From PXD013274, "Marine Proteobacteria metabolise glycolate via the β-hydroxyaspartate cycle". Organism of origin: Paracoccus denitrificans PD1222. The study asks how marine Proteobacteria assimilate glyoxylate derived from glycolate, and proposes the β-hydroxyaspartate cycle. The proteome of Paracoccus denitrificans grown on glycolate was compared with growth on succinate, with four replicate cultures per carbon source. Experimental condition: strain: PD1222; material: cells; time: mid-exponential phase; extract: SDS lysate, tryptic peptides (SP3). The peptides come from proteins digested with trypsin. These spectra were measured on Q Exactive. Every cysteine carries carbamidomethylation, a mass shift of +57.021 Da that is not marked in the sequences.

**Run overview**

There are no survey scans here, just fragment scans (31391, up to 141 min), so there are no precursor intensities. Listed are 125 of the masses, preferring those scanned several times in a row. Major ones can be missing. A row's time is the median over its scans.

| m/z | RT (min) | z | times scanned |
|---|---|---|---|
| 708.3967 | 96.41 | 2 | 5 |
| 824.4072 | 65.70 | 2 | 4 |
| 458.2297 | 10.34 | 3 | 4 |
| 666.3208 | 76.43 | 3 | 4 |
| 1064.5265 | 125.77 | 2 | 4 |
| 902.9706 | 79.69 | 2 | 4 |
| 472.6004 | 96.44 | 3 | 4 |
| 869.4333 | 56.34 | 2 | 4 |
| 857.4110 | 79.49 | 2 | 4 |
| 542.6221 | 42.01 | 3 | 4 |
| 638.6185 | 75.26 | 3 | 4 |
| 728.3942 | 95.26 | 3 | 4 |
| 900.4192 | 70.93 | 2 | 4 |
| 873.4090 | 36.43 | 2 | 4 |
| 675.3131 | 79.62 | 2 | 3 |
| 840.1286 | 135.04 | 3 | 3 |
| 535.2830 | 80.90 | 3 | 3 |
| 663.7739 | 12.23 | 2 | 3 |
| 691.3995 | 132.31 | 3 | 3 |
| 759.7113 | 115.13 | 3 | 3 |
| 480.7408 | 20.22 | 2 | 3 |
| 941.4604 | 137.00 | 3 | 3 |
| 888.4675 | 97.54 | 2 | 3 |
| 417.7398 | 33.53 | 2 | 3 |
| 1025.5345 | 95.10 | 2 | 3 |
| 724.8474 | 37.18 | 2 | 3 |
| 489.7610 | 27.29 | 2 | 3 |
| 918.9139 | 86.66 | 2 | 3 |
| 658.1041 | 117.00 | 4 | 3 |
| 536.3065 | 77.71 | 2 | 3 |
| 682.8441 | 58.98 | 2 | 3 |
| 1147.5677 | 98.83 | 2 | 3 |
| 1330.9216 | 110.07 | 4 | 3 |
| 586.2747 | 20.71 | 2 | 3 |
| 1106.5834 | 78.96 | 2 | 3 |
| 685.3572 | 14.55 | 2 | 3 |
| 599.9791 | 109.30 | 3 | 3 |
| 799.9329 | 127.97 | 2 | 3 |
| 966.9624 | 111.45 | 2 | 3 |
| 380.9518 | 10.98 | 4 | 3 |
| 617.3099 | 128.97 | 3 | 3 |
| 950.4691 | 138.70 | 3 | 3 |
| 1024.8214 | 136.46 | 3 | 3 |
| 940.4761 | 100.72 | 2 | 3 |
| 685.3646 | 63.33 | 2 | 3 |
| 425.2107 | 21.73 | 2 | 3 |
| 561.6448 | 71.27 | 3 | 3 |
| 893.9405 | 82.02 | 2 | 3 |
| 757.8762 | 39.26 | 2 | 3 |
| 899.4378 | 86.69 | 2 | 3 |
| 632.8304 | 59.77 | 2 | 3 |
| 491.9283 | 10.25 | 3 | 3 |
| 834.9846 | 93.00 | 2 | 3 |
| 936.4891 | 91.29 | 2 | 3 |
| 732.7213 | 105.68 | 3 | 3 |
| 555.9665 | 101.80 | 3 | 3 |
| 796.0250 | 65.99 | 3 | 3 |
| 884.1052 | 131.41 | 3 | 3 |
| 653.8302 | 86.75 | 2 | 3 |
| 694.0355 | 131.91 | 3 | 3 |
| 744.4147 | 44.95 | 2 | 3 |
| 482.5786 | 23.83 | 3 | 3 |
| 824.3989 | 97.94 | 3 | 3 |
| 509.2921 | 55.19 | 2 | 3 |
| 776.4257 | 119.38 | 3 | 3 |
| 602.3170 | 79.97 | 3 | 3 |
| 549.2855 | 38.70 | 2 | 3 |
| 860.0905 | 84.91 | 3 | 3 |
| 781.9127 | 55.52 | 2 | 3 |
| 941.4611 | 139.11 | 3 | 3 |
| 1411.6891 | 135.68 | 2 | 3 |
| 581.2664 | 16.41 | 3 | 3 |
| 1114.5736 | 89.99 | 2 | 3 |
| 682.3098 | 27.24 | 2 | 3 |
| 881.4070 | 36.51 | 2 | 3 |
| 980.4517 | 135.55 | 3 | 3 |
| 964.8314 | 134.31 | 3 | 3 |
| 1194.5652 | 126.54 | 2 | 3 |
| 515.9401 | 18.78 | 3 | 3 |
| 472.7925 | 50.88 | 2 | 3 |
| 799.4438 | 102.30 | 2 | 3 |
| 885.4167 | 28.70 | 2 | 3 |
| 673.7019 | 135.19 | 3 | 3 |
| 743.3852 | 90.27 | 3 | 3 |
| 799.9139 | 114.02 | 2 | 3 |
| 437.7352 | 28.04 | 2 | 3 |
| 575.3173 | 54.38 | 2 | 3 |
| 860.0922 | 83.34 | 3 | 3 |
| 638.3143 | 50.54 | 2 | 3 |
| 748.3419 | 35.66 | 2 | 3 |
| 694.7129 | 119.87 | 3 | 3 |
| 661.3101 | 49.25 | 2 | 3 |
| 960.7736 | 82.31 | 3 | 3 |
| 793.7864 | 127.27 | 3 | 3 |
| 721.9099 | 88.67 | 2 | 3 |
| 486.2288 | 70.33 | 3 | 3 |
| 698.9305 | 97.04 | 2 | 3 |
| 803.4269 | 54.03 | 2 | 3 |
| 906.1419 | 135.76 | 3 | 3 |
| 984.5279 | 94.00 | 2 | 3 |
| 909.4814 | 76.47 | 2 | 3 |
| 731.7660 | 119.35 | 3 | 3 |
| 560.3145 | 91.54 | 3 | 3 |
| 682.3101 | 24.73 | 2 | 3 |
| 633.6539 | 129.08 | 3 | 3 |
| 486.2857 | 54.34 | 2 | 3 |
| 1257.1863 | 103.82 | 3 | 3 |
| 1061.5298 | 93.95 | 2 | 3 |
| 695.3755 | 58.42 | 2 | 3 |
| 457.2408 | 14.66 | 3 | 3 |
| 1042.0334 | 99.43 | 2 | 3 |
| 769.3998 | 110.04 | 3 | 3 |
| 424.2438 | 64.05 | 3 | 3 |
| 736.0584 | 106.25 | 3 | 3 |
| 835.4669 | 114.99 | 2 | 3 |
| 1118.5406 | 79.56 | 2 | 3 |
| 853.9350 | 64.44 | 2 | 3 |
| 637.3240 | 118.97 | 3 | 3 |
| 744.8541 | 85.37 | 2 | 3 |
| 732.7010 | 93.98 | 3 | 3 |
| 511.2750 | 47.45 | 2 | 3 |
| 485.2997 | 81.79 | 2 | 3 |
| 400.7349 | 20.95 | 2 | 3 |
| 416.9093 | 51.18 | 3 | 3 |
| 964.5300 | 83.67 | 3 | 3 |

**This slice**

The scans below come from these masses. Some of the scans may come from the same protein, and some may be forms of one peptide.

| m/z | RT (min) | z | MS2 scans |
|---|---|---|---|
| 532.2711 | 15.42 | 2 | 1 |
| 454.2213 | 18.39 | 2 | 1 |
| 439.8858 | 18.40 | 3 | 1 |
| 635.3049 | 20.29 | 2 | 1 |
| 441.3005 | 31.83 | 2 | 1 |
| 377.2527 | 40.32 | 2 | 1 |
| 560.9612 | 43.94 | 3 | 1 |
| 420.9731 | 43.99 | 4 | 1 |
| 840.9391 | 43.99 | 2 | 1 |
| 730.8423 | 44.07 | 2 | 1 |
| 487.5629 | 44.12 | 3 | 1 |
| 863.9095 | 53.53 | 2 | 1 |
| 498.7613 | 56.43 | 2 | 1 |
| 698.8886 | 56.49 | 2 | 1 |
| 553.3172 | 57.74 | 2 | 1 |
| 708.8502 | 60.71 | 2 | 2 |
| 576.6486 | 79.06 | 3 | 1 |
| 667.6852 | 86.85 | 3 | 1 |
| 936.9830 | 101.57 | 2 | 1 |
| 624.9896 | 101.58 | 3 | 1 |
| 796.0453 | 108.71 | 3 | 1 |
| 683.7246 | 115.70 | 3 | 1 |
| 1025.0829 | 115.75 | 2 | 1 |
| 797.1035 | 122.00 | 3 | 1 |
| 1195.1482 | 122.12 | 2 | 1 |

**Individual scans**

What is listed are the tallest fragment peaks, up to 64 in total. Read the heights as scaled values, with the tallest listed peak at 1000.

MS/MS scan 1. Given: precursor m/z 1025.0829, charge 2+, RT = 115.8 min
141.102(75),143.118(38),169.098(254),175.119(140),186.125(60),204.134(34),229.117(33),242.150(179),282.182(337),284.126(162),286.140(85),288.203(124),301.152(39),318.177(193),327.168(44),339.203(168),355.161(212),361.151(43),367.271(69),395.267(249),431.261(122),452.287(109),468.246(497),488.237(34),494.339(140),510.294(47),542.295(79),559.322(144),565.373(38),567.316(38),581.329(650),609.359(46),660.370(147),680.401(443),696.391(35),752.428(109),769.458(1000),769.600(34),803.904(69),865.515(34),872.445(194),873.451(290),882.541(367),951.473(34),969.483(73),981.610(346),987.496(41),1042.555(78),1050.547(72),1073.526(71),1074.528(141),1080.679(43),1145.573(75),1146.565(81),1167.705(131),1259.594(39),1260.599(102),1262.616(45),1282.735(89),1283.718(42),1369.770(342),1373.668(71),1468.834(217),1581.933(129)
Ion assignments:
y2 204.134
y3 318.177
y4 431.261
y5 559.322
y7 769.458
y8 882.541
y9 981.610
y10 1080.679
y11 1167.705
y12 1282.735
y13 1369.770
y14 1468.834
y15 1581.933
b3 284.126
b4 355.161
b5 468.246
b6 581.329
b7 680.401
b10 969.483
y2-18 186.125
y3-17 301.152
y5-17 542.295
y7-17 752.428
y8-17 865.515
b10-18 951.473
b11-18 1050.547
a4 327.168
int PA-28 141.102
int PA 169.098
int PAL 282.182
int PIQ 339.203
int PALL 395.267
int LPIQ 452.287
Rank 1: ADPALLVSDSVVLPIQINGK, probability 99%
From: Leucine--tRNA ligase (leuS, A1B5Q5)
Probably mixed in: LQATEDLSLALNYTYLDASNPDGSVEIR/3 at m/z 1023.51, with y1 175.119, b2 242.150, y2 288.203, y6 660.370, y8 872.445, y10 1073.526, y12 1259.594

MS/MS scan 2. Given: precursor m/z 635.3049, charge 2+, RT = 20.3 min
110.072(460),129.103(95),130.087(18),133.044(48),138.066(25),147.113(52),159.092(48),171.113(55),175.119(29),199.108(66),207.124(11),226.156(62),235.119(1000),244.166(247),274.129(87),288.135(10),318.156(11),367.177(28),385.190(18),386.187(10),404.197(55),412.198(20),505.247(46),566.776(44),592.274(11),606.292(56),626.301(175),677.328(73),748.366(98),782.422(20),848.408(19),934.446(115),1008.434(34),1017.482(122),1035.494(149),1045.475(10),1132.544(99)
Ion assignments:
y1 147.113
y2 244.166
y3 404.197
y4 505.247
y5 606.292
y6 677.328
y7 748.366
y8 934.446
y9 1035.494
y10 1132.544
y10^2 566.776
b2 235.119
y1-18 129.103
y1-17 130.087
y2-18 226.156
y3-18 386.187
y9-18 1017.482
b3-18 318.156
b8-18 848.408
b9-18 1008.434
a2 207.124
precursor-18^2 626.301
int PT-28 171.113
int PT 199.108
int TW 288.135
int PTW-18 367.177
int PTW 385.190
immonium H 110.072
immonium C(cam) 133.044
immonium W 159.092
Rank 1: HPTWAATTCPK, probability 99%
From: Leucine--tRNA ligase (leuS, A1B5Q5)

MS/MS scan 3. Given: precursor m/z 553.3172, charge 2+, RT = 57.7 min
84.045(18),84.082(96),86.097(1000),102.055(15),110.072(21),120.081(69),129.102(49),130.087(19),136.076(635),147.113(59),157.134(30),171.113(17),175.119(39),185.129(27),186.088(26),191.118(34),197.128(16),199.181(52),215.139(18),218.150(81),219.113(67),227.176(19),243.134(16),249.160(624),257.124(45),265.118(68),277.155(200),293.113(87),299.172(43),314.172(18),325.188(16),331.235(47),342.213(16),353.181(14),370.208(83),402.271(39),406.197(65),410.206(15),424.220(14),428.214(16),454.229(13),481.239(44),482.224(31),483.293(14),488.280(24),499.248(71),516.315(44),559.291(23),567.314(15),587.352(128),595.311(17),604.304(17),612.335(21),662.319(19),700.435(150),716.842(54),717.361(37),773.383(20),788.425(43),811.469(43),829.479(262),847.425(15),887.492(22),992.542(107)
Ion assignments:
y1 147.113
y2 218.150
y3 331.235
y4 402.271
y5 516.315
y6 587.352
y7 700.435
y8 829.479
y9 992.542
b2 277.155
b3 406.197
y1-18 129.102
y1-17 130.087
y8-18 811.469
a2 249.160
int LA-28 157.134
int LA 185.129
int AN 186.088
int EL-28 215.139
int EL 243.134
int ANA 257.124
int YE-28 265.118
int YE 293.113
int LAN 299.172
int ELA 314.172
int LANA 370.208
int ELAN 428.214
immonium E-18 84.045
immonium K-17 84.082
immonium L/I 86.097
immonium E 102.055
immonium Y 136.076
Rank 1: IYELANAIAK, probability 99%
From: Leucine--tRNA ligase (leuS, A1B5Q5)

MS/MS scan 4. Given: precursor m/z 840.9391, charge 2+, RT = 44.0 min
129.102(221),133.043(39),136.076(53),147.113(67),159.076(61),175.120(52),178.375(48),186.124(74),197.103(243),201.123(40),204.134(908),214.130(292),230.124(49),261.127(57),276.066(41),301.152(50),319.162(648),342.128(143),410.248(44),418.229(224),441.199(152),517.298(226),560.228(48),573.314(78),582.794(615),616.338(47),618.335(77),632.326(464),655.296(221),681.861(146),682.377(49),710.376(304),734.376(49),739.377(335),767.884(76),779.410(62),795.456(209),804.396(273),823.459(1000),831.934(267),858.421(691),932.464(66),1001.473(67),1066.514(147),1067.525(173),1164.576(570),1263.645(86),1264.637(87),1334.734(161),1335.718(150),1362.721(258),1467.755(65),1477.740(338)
Ion assignments:
y1 147.113
y2 204.134
y3 319.162
y4 418.229
y5 517.298
y6 632.326
y8 858.421
y13 1467.755
y13^2 734.376
b2 214.130
b4 410.248
b5 573.314
b6 710.376
b7 823.459
b10 1164.576
b10^2 582.794
b11 1263.645
b12 1362.721
b12^2 681.861
b13 1477.740
b13^2 739.377
b14^2 767.884
y1-18 129.102
y2-18 186.124
y3-18 301.152
b2-17 197.103
a6 682.377
precursor-18^2 831.934
int PED 342.128
int PEDV 441.199
int PEDVVD 655.296
immonium Y 136.076
Rank 1: GRPVYHLPEDVVDGK, probability 99%
From: Leucine--tRNA ligase (leuS, A1B5Q5)

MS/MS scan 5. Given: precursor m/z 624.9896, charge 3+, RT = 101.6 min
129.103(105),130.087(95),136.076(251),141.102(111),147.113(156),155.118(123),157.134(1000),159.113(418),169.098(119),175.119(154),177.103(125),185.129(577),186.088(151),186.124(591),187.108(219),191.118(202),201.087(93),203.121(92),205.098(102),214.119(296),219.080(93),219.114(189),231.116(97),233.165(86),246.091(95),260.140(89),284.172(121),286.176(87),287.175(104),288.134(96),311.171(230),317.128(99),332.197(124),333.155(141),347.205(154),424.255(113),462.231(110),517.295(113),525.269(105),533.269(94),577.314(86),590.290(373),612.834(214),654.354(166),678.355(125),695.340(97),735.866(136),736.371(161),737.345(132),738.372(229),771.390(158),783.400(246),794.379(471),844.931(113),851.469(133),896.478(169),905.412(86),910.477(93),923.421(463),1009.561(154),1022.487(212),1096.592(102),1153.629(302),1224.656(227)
Ion assignments:
y1 175.119
y3 347.205
y4 462.231
y5 533.269
y6 590.290
y8 794.379
y9 923.421
y10 1022.487
b2 214.119
b5 525.269
b7 738.372
b8 851.469
y9-18 905.412
a2 186.124
int PVN 311.171
int GFGA 333.155
int PVNI 424.255
Rank 1: NVVDPVNIVEGFGADTAR, probability 99%
From: Leucine--tRNA ligase (leuS, A1B5Q5)
Probably mixed in: ALFANMAGSLIEHEQIK/3 at m/z 624.66, with y1 147.113, b2 185.129, b3 332.197, y4 517.295, y5 654.354, y6 783.400, y7 896.478, y10 1153.629, y11 1224.656

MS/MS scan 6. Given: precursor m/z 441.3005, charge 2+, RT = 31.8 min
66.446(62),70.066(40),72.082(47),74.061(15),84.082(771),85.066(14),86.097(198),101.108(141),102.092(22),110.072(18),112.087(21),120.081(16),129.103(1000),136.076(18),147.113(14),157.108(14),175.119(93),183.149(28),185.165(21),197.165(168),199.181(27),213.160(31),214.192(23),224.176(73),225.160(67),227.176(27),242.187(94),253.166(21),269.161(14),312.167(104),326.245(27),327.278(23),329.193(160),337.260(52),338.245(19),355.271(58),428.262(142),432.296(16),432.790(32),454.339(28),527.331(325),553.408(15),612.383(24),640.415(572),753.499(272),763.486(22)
Ion assignments:
y1 175.119
y3 329.193
y4 428.262
y5 527.331
y6 640.415
y7 753.499
b2 242.187
b3 355.271
b4 454.339
b5 553.408
y1-18 157.108
y3-17 312.167
b2-18 224.176
b2-17 225.160
b3-18 337.260
b3-17 338.245
a1 101.108
a2 214.192
a3 327.278
precursor-18^2 432.296
precursor-17^2 432.790
int IV-28 185.165
int LI-28 199.181
int IV 213.160
int LI 227.176
int LIV 326.245
immonium P 70.066
immonium V 72.082
immonium K-17 84.082
immonium L/I 86.097
immonium R-17 112.087
Rank 1: KLIVVPGR, probability 99%
From: Leucine--tRNA ligase (leuS, A1B5Q5)

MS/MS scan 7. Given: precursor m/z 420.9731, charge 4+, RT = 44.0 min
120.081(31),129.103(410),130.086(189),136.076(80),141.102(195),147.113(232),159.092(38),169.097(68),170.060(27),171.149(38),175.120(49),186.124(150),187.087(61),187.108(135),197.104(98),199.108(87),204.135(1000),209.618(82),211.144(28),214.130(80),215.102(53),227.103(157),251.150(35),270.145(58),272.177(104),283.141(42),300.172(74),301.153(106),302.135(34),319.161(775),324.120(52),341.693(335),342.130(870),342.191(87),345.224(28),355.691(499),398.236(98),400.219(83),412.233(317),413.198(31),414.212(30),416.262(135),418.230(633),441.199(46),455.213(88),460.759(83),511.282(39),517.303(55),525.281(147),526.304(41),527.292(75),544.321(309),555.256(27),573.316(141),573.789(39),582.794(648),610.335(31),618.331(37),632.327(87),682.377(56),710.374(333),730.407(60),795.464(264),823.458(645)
The same neutral mass as scan 4, at another charge and at about the same time. Recurring here: that scan's b7, b10^2, y1, y2, y3, y4, y5 and y6.
Ion assignments:
y1 147.113
y2 204.135
y3 319.161
y4 418.230
y4^2 209.618
y5 517.303
y6 632.327
b2 214.130
b5 573.316
b6 710.374
b6^2 355.691
b7 823.458
b7^2 412.233
b8^2 460.759
b9^2 525.281
b10^2 582.794
y1-18 129.103
y1-17 130.086
y2-18 186.124
y2-17 187.108
y3-18 301.153
y3-17 302.135
y4-18 400.219
b2-17 197.104
b10-18^2 573.789
a6 682.377
a7 795.464
int PE-28 199.108
int LP 211.144
int DV 215.102
int PE 227.103
int HL 251.150
int PED-18 324.120
int PED 342.130
int YHL 414.212
int PEDV 441.199
int LPED 455.213
int PVYHL 610.335
immonium Y 136.076
Rank 1: GRPVYHLPEDVVDGK, probability 99%
From: Leucine--tRNA ligase (leuS, A1B5Q5)

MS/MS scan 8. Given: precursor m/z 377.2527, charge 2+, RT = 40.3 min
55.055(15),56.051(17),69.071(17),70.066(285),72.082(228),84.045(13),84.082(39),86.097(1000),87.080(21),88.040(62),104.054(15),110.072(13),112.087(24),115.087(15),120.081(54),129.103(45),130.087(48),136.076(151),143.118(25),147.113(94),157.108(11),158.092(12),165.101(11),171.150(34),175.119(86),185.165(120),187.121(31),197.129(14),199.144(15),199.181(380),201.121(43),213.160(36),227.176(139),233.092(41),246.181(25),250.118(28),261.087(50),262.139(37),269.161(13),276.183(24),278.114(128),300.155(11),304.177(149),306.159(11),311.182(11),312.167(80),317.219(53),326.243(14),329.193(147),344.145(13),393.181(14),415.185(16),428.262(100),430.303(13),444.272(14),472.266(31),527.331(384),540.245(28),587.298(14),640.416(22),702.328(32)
Relative to scan 6, the neutral mass is about 128.10 Da lighter. Recurring here: that scan's y1, y3, y4, y5 and y6. Moved by the same mass: scan 6's b3 to 227.176 (b2 here), b4 to 326.243 (b3 here).
Ion assignments:
y1 175.119
y3 329.193
y4 428.262
y5 527.331
y6 640.416
b2 227.176
b3 326.243
y1-18 157.108
y1-17 158.092
y3-18 311.182
y3-17 312.167
a2 199.181
int VV-28 171.150
int IV-28 185.165
int VP 197.129
int VV 199.144
int IV 213.160
immonium P 70.066
immonium V 72.082
immonium L/I 86.097
immonium R-17 112.087
Rank 1: LIVVPGR, probability 95%
From: Leucine--tRNA ligase (leuS, A1B5Q5)
Probably mixed in: RFPADDIAVK/3 at m/z 377.88, with y1 147.113, y2 246.181, b2 304.177, y3 317.219, y4 430.303, b4 472.266, b5 587.298

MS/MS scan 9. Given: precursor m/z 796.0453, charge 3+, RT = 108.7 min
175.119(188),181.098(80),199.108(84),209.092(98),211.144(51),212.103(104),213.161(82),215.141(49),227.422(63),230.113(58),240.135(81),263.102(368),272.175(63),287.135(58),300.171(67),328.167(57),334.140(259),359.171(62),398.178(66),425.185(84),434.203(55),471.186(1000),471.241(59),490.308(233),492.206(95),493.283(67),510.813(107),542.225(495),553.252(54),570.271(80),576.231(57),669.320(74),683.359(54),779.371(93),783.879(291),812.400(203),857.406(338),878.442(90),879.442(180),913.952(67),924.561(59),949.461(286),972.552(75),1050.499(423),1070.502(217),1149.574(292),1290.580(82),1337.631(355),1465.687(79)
Ion assignments:
y1 175.119
y4 570.271
y5 683.359
y6 812.400
y7 949.461
y8 1050.499
y9 1149.574
y11 1337.631
y11^2 669.320
y12 1465.687
y13^2 783.879
y14^2 857.406
y15^2 913.952
y4-17 553.252
b2-18 209.092
b4-18 471.186
b5-18 542.225
a2 199.108
int TQ-18 212.103
int TQ 230.113
int FD 263.102
int TQG 287.135
int FDA 334.140
int FTQG 434.203
Rank 1: EPFDALFTQGMVTHEIYMTR, probability 99%
From: Leucine--tRNA ligase (leuS, A1B5Q5)

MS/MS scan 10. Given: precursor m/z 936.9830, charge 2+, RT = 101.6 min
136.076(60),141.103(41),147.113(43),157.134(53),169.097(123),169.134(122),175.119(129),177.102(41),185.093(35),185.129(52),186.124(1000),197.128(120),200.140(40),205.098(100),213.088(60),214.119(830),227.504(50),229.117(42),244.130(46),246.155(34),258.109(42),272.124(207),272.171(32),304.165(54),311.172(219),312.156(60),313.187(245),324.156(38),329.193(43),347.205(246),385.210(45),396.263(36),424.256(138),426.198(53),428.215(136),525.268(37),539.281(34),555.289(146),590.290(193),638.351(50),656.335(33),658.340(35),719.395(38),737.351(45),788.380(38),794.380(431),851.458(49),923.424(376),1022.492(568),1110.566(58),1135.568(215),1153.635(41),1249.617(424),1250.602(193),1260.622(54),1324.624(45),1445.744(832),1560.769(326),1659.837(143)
The same neutral mass as scan 5, at another charge and at about the same time. Recurring here: scan 5's b5, b8, y1, y3, y6, y8, y9 and y10.
Ion assignments:
y1 175.119
y2 246.155
y3 347.205
y6 590.290
y8 794.380
y9 923.424
y10 1022.492
y11 1135.568
y12 1249.617
y14 1445.744
y15 1560.769
y16 1659.837
b2 214.119
b3 313.187
b4 428.215
b5 525.268
b8 851.458
y3-18 329.193
a2 186.124
int PV-28 169.134
int GF-28 177.102
int DP-28 185.093
int PV 197.128
int GF 205.098
int DP 213.088
int VE 229.117
int PVN 311.172
int VDP 312.156
int PVNI 424.256
int DPVN 426.198
Rank 1: NVVDPVNIVEGFGADTAR, probability 90%
From: Leucine--tRNA ligase (leuS, A1B5Q5)

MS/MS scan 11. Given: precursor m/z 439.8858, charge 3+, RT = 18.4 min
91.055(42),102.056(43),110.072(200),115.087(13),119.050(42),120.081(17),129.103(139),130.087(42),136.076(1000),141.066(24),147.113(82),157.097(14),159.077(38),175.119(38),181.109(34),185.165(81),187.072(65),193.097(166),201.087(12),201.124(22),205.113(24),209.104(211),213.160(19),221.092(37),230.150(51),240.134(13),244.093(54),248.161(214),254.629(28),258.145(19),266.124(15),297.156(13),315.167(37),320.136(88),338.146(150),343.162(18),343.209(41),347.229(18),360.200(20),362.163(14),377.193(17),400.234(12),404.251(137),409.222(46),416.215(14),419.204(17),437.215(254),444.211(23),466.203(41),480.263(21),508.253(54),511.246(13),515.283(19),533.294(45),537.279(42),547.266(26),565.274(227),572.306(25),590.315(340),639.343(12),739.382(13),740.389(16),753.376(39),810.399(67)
Ion assignments:
y1 147.113
y2 248.161
y3 347.229
y4 404.251
y5 533.294
y6 590.315
y7 753.376
y7^2 377.193
y8 810.399
b2 209.104
b3 338.146
b4 437.215
b5 508.253
b5^2 254.629
b6 565.274
y1-18 129.103
y1-17 130.087
y2-18 230.150
y5-18 515.283
y5-18^2 258.145
y6-18 572.306
b3-18 320.136
b4-18 419.204
b6-18 547.266
a2 181.109
a4 409.222
a6 537.279
int GV 157.097
int GE-28 159.077
int GE 187.072
int GY-28 193.097
int AE 201.087
int VT 201.124
int GY 221.092
int GEG 244.093
int GEGV 343.162
immonium E 102.056
immonium H 110.072
immonium Y 136.076
Rank 1: HAEVAGYGEGVTK, probability 99%
From: Leucine--tRNA ligase (leuS, A1B5Q5)

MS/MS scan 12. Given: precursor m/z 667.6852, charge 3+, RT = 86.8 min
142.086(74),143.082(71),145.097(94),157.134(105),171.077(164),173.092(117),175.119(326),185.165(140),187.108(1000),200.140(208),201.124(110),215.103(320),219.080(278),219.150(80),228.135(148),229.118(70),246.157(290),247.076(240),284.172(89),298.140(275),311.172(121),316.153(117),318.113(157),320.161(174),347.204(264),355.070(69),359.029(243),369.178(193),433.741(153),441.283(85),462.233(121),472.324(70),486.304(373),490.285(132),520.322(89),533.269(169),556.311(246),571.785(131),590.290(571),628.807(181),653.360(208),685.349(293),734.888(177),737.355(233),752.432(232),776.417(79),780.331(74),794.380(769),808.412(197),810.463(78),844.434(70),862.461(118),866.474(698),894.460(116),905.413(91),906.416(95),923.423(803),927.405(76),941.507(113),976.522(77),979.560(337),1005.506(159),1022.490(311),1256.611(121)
Against scan 10, this peptide measures about 128.08 Da heavier. Shared peaks include that scan's y1, y2, y3, y6, y8, y9 and y10. Shifted by that mass: scan 10's b4 to 556.311 (b5 here), b5 to 653.360 (b6 here), b8 to 979.560 (b9 here).
Ion assignments:
y1 175.119
y2 246.157
y3 347.204
y4 462.233
y5 533.269
y6 590.290
y7 737.355
y8 794.380
y9 923.423
y10 1022.490
b4 441.283
b5 556.311
b6 653.360
b7 752.432
b8 866.474
b8^2 433.741
b9 979.560
b9^2 490.285
b14^2 734.888
y9-18 905.413
int TA-28 145.097
int TA 173.092
int NI-28 200.140
int VE-28 201.124
int NI 228.135
int VE 229.118
int PVN 311.172
y9-18 iso1 906.416
Rank 1: KNVVDPVNIVEGFGADTAR, probability 99%
From: Leucine--tRNA ligase (leuS, A1B5Q5)
Probably mixed in: DVTAFVLGGHGDTM[+15.9949]VPLTR/3 at m/z 668.01, with b2 215.103, b3 316.153, y4 486.304, y9 1005.506, y12 1256.611

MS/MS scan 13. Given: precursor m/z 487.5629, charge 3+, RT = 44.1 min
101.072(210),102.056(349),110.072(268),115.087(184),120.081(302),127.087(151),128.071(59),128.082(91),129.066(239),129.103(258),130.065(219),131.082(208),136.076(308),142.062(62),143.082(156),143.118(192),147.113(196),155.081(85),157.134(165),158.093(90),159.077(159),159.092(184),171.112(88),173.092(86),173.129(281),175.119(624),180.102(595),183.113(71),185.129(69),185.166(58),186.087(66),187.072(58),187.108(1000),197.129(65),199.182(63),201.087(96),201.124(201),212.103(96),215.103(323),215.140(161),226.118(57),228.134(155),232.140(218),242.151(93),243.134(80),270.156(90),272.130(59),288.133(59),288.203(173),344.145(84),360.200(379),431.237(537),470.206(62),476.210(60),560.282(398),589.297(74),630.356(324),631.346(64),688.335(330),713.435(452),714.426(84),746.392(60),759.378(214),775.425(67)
Ion assignments:
y1 175.119
y3 360.200
y4 431.237
y5 560.282
y7 688.335
y8 759.378
b2 215.103
b3 344.145
y1-17 158.093
y2-17 272.130
a2 187.108
immonium E 102.056
immonium W 159.092
Rank 1: DVEWTAAGAEAANR, probability 99%
From: Leucine--tRNA ligase (leuS, A1B5Q5)

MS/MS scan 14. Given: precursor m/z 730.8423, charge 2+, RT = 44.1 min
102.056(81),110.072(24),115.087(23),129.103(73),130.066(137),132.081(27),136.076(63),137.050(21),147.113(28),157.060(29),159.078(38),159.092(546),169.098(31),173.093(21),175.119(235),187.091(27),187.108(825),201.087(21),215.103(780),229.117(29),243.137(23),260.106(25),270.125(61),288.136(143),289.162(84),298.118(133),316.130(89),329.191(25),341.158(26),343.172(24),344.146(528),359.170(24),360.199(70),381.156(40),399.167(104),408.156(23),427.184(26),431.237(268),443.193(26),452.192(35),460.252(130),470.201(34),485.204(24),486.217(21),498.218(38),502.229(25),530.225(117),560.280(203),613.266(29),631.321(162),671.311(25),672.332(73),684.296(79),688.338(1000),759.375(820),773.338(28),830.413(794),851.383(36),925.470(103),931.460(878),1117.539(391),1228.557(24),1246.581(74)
Same neutral mass as scan 13, at another charge and at about the same time. Shared peaks include that scan's b2, b3, y1, y3, y4, y5, y7 and y8.
Ion assignments:
y1 175.119
y2 289.162
y3 360.199
y4 431.237
y5 560.280
y6 631.321
y7 688.338
y8 759.375
y9 830.413
y10 931.460
y11 1117.539
y12 1246.581
b2 215.103
b3 344.146
b4 530.225
y3-17 343.172
y7-17 671.311
b5-18 613.266
b6-18 684.296
a2 187.108
a4 502.229
int TA 173.093
int AE 201.087
int VE 229.117
int WT-18 270.125
int WT 288.136
int EW-18 298.118
int EW 316.130
int WTA-18 341.158
int WTA 359.170
immonium E 102.056
immonium W 159.092
Rank 1: DVEWTAAGAEAANR, probability 99%
From: Leucine--tRNA ligase (leuS, A1B5Q5)

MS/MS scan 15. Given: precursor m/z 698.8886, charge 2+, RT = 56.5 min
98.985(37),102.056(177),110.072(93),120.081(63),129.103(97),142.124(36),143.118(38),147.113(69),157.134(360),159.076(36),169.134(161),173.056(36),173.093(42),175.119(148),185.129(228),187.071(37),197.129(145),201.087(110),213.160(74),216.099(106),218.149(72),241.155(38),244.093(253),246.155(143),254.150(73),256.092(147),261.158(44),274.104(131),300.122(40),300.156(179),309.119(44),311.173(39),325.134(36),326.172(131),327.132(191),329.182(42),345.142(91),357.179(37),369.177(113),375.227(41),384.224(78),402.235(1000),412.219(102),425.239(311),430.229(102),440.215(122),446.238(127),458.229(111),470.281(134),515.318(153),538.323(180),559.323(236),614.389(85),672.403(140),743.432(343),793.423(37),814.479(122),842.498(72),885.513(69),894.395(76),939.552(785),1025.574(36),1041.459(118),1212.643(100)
Ion assignments:
y1 147.113
y2 218.149
y4 402.235
y5 515.318
y6 614.389
y7 743.432
y8 842.498
y9 939.552
y9^2 470.281
y12 1212.643
b2 185.129
b3 300.156
b4 357.179
b5 458.229
y1-18 129.103
y4-18 384.224
b5-18 440.215
a2 157.134
a4 329.182
a5 430.229
int GT 159.076
int PV-28 169.134
int DG 173.056
int AD 187.071
int PV 197.129
int VI 213.160
int ADG 244.093
int DGT-18 256.092
int DGT 274.104
int PVE 326.172
int ADGT 345.142
int PVEV 425.239
int PVEVI 538.323
immonium E 102.056
Rank 1: LADGTPVEVIPSAK, probability 99%
From: Leucine--tRNA ligase (leuS, A1B5Q5)

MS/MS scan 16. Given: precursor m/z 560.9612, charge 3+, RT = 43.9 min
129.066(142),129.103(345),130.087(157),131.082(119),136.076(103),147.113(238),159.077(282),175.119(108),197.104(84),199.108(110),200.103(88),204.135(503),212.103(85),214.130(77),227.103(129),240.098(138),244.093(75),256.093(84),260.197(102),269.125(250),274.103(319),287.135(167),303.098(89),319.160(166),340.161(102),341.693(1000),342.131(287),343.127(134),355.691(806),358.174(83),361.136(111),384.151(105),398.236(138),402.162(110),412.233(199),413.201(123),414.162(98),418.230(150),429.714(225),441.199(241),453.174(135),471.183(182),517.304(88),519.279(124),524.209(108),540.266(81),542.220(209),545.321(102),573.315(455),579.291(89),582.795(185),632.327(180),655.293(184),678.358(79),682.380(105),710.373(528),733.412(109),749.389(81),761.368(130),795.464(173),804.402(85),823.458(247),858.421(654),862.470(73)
The same neutral mass as scan 7, in a different charge state and at about the same time. The peaks in common include scan 7's b7^2, b10^2, y1, y2, y3, y4, y5 and y6.
Ion assignments:
y1 147.113
y2 204.135
y3 319.160
y4 418.230
y5 517.304
y6 632.327
y7 761.368
y8 858.421
y8^2 429.714
b2 214.130
b5 573.315
b6 710.373
b6^2 355.691
b7 823.458
b7^2 412.233
b10^2 582.795
y1-18 129.103
y1-17 130.087
b2-17 197.104
a5 545.321
a6 682.380
a7 795.464
int PE-28 199.108
int PE 227.103
int PED 342.131
int PEDV 441.199
int PEDVV 540.266
int PEDVVD 655.293
immonium Y 136.076
Rank 1: GRPVYHLPEDVVDGK, probability 99%
From: Leucine--tRNA ligase (leuS, A1B5Q5)

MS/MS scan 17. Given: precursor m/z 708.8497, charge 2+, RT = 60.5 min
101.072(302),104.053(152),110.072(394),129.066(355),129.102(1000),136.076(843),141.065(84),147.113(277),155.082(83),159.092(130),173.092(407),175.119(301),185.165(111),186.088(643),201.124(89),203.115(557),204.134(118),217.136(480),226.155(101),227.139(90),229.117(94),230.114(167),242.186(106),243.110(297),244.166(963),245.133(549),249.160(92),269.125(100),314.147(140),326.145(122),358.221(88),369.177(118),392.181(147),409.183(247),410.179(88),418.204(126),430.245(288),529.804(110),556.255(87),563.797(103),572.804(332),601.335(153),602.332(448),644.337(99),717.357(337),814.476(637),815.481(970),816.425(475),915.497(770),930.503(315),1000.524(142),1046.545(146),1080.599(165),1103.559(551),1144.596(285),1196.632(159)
Ion assignments:
y1 147.113
y2 244.166
y3 430.245
y5 602.332
y6 717.357
y7 816.425
y8 915.497
y9 1046.545
y10 1103.559
b2 129.066
b3 186.088
b4 314.147
y1-18 129.102
y2-18 226.155
y2-17 227.139
a2 101.072
int GGQ 243.110
immonium M 104.053
immonium W 159.092
Rank 1: AGGQGMVVDATWPK, probability 99%
From: Leucine--tRNA ligase (leuS, A1B5Q5)

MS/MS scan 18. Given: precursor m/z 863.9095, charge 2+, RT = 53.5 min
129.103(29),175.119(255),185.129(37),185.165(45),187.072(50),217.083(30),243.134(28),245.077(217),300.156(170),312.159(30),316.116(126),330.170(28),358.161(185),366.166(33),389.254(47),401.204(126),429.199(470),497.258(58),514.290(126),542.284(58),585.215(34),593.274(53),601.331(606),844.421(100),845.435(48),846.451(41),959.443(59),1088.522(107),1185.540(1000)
Ion assignments:
y1 175.119
y3 389.254
y5 601.331
y8 844.421
y9 959.443
y11 1185.540
y11^2 593.274
b2 185.129
b3 300.156
b4 429.199
b5 542.284
a4 401.204
a5 514.290
int AD 187.072
int DE-28 217.083
int EI 243.134
int DE 245.077
int ADE 316.116
int DEI 358.161
int PEDGAD 585.215
Rank 1: LADEIPEDGADPDLTR, probability 99%
From: Leucine--tRNA ligase (leuS, A1B5Q5)

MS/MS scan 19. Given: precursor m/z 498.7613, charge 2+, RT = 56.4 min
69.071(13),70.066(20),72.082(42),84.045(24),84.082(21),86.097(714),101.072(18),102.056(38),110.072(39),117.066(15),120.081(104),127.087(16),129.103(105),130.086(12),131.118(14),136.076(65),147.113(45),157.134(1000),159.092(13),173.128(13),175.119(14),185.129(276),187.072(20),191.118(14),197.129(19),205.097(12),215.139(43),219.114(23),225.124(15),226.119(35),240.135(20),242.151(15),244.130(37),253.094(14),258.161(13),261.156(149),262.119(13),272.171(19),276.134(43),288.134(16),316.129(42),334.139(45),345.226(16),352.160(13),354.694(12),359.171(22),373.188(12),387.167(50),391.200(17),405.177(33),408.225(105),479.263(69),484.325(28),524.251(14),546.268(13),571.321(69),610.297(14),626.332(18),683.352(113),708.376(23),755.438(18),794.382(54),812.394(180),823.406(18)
Ion assignments:
y1 147.113
y2 261.156
y3 408.225
y4 479.263
y4^2 240.135
y5 626.332
y6 683.352
y7 812.394
b2 185.129
y1-18 129.103
y1-17 130.086
y2-17 244.130
y3-17 391.200
y7-18 794.382
a2 157.134
int EG 187.072
int FA-28 191.118
int GF 205.097
int FA 219.114
int FN 262.119
int GFA 276.134
int EGF-18 316.129
int EGF 334.139
int EGFA 405.177
immonium E-18 84.045
immonium K-17 84.082
immonium L/I 86.097
immonium E 102.056
immonium F 120.081
Rank 1: AIEGFAFNK, probability 99%
From: Leucine--tRNA ligase (leuS, A1B5Q5)

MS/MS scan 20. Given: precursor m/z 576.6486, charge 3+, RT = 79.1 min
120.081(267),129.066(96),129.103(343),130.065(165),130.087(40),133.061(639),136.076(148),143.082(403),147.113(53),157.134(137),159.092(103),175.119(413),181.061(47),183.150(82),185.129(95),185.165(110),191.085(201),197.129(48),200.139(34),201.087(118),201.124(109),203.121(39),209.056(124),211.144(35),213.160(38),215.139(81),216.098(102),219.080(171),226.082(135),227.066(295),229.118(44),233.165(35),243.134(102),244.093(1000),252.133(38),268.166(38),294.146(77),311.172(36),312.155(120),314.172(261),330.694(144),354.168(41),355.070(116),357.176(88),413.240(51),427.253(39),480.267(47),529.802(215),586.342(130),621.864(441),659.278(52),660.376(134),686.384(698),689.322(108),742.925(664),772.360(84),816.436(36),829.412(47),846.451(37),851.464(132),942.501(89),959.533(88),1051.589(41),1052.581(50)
Ion assignments:
y1 175.119
y5 660.376
y5^2 330.694
y7 846.451
y8 959.533
y8^2 480.267
y9^2 529.802
y10^2 586.342
y11^2 621.864
y12^2 686.384
y13^2 742.925
b2 244.093
b3 357.176
y7-17 829.412
y8-17 942.501
b2-18 226.082
b2-17 227.066
a2 216.098
int AI-28 157.134
int AI 185.129
int IV-28 185.165
int EA 201.087
int TV 201.124
int IV 213.160
int IE-28 215.139
int IE 243.134
int IEA 314.172
int EAIV 413.240
int IEAI 427.253
Rank 1: DQIEAIVLADETVRR, probability 99%
From: Leucine--tRNA ligase (leuS, A1B5Q5)

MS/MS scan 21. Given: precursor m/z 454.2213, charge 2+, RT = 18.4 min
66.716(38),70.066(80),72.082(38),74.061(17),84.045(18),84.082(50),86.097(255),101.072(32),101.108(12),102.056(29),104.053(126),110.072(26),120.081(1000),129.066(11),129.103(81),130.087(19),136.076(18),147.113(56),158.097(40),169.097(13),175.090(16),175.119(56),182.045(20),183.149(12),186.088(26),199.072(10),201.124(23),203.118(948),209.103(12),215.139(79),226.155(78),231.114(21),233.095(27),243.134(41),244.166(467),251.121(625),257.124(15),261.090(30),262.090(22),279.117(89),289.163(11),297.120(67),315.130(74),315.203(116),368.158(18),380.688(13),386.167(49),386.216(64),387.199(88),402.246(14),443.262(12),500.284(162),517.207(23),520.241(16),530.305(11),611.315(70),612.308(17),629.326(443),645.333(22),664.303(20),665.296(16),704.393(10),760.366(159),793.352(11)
Ion assignments:
y1 147.113
y2 244.166
y3 315.203
y4 443.262
y5 500.284
y6 629.326
y7 760.366
y7^2 380.688
b2 279.117
y1-18 129.103
y1-17 130.087
y2-18 226.155
y6-18 611.315
a2 251.121
int AP 169.097
int GQ 186.088
int ME-28 233.095
int GQA 257.124
int ME 261.090
int EGQ-18 297.120
int EGQ 315.130
int EGQA 386.167
immonium P 70.066
immonium E-18 84.045
immonium K-17 84.082
immonium Q 101.072
immonium K 101.108
immonium E 102.056
immonium M 104.053
immonium F 120.081
Rank 1: FMEGQAPK, probability 99%
From: Leucine--tRNA ligase (leuS, A1B5Q5)

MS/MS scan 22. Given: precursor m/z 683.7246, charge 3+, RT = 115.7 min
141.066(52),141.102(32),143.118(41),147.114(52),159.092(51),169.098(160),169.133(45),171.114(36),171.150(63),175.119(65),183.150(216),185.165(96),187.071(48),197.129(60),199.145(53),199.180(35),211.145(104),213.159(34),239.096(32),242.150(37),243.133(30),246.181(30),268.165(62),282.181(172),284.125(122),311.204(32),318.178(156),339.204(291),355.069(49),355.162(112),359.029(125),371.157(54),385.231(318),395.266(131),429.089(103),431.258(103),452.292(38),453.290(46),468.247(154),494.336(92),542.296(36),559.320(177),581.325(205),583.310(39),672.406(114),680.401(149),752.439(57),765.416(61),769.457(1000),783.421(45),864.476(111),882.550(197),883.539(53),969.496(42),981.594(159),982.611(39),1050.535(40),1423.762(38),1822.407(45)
The same neutral mass as scan 1, at another charge and at about the same time. Shared peaks include scan 1's b6, b7, b10, y3, y4, y5, y7 and y8.
Ion assignments:
y1 147.114
y3 318.178
y4 431.258
y5 559.320
y6 672.406
y7 769.457
y7^2 385.231
y8 882.550
y17^2 883.539
b2 187.071
b3 284.125
b4 355.162
b5 468.247
b6 581.325
b7 680.401
b10 969.496
y5-17 542.296
y7-17 752.439
b11-18 1050.535
int PA-28 141.102
int PA 169.098
int VV-28 171.150
int LP-28 183.150
int LV-28 185.165
int VV 199.145
int LP 211.145
int LV 213.159
int IQ 242.150
int PAL 282.181
int PIQ 339.204
int PALL 395.266
int PALLV 494.336
Rank 1: ADPALLVSDSVVLPIQINGK, probability 99%
From: Leucine--tRNA ligase (leuS, A1B5Q5)

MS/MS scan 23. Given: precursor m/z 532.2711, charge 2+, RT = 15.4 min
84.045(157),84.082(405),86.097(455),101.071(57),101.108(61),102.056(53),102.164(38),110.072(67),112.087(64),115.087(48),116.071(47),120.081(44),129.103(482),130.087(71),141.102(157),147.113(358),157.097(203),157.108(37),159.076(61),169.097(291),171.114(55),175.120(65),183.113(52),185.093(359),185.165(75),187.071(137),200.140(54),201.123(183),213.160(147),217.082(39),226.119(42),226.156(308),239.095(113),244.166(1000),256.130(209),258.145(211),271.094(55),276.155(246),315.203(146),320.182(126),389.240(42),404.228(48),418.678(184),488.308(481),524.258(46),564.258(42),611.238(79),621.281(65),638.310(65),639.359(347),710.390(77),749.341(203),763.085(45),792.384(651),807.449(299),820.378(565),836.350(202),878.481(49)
Compared with scan 21, this peptide measures about 156.10 Da heavier. Shared peaks include that scan's y1, y2 and y3.
Ion assignments:
y1 147.113
y2 244.166
y3 315.203
b4 564.258
b5 621.281
b6 749.341
b7 820.378
y1-18 129.103
y1-17 130.087
y2-18 226.156
a7 792.384
immonium E-18 84.045
immonium K-17 84.082
immonium Q 101.071
immonium K 101.108
immonium E 102.056
immonium R-17 112.087
immonium F 120.081
Rank 1: RFMEGQAPK, probability 99%
From: Leucine--tRNA ligase (leuS, A1B5Q5)

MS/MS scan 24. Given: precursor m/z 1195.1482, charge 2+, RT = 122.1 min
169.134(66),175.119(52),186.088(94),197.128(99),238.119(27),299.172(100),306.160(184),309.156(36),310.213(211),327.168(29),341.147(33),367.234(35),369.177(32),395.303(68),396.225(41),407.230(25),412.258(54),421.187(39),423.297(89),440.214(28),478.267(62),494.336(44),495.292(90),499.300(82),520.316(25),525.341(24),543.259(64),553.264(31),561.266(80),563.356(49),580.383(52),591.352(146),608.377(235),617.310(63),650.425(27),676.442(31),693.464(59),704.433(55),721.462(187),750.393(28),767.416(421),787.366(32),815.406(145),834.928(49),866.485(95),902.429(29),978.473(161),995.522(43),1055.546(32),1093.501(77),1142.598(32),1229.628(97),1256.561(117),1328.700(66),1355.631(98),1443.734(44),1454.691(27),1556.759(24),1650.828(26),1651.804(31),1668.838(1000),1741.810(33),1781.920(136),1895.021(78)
Ion assignments:
y1 175.119
y4 499.300
y7 767.416
y8 866.485
y9 995.522
y10 1142.598
y11 1229.628
y12 1328.700
y13 1443.734
y15 1668.838
y15^2 834.928
y16 1781.920
y17 1895.021
b2 186.088
b3 299.172
b4 396.225
b5 495.292
b6 608.377
b7 721.462
y7-17 750.393
y15-18 1650.828
y15-17 1651.804
b5-17 478.267
b6-17 591.352
b7-17 704.433
a6 580.383
a7 693.464
int PV-28 169.134
int PV 197.128
int LPV 310.213
int PQD 341.147
int LPVL 423.297
int PQDV 440.214
Rank 1: ANLPVLLPQDVSFEVPGNPLNR, probability 99%
From: Leucine--tRNA ligase (leuS, A1B5Q5)

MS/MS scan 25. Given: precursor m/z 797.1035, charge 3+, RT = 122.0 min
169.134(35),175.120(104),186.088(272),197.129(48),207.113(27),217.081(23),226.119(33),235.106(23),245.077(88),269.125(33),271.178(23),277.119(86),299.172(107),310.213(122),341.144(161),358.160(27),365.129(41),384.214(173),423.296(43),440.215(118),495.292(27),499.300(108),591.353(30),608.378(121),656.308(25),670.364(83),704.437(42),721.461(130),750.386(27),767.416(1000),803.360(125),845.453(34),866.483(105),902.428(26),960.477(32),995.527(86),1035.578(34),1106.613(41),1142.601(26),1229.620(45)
Same neutral mass as scan 24, at another charge and at about the same time. Recurring here: that scan's b7, y1, y4, y7, y8, y9, y10 and y11.
Ion assignments:
y1 175.120
y4 499.300
y6 670.364
y7 767.416
y7^2 384.214
y8 866.483
y9 995.527
y10 1142.601
y11 1229.620
b2 186.088
b3 299.172
b5 495.292
b6 608.378
b7 721.461
y7-17 750.386
b6-17 591.353
b7-17 704.437
a3 271.178
int PV-28 169.134
int PV 197.129
int SF-28 207.113
int PQ 226.119
int SF 235.106
int PGN 269.125
int FE 277.119
int LPV 310.213
int PQD 341.144
int LPVL 423.296
int PQDV 440.215
Rank 1: ANLPVLLPQDVSFEVPGNPLNR, probability 99%
From: Leucine--tRNA ligase (leuS, A1B5Q5)

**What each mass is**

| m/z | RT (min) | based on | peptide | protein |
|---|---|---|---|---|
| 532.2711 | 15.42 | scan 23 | RFMEGQAPK | leuS |
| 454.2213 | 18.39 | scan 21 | FMEGQAPK | leuS |
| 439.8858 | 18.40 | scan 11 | HAEVAGYGEGVTK | leuS |
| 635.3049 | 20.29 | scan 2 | HPTWAATTCPK | leuS |
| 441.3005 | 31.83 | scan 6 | KLIVVPGR | leuS |
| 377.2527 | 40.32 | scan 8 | LIVVPGR | leuS |
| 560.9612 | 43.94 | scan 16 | GRPVYHLPEDVVDGK | leuS |
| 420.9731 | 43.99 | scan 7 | GRPVYHLPEDVVDGK | leuS |
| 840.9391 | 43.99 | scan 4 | GRPVYHLPEDVVDGK | leuS |
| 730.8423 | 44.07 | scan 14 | DVEWTAAGAEAANR | leuS |
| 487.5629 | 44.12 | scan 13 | DVEWTAAGAEAANR | leuS |
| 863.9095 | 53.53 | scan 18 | LADEIPEDGADPDLTR | leuS |
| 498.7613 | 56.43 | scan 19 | AIEGFAFNK | leuS |
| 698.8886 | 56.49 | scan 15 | LADGTPVEVIPSAK | leuS |
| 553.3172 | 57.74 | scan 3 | IYELANAIAK | leuS |
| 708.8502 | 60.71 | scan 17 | AGGQGMVVDATWPK | leuS |
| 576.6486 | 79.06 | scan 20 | DQIEAIVLADETVRR | leuS |
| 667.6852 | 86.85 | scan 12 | KNVVDPVNIVEGFGADTAR | leuS |
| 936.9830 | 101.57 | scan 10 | NVVDPVNIVEGFGADTAR | leuS |
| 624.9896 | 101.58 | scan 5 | NVVDPVNIVEGFGADTAR | leuS |
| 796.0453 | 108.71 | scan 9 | EPFDALFTQGMVTHEIYMTR | leuS |
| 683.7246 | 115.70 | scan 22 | ADPALLVSDSVVLPIQINGK | leuS |
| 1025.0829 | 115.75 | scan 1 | ADPALLVSDSVVLPIQINGK | leuS |
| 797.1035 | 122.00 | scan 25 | ANLPVLLPQDVSFEVPGNPLNR | leuS |
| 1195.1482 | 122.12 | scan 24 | ANLPVLLPQDVSFEVPGNPLNR | leuS |

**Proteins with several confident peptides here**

- Scans 1, 2, 3, 4, 5, 6, 7, 8, 9, 10, 11, 12, 13, 14, 15, 16, 17, 18, 19, 20, 21, 22, 23, 24 and 25: 19 peptides of Leucine--tRNA ligase (leuS, A1B5Q5). These scans cover residues 411-423, 457-489, 570-589, 593-621, 627-645, 657-670, 678-693, 705-713, 718-727, 761-794 and 808-838 of its 844 residues.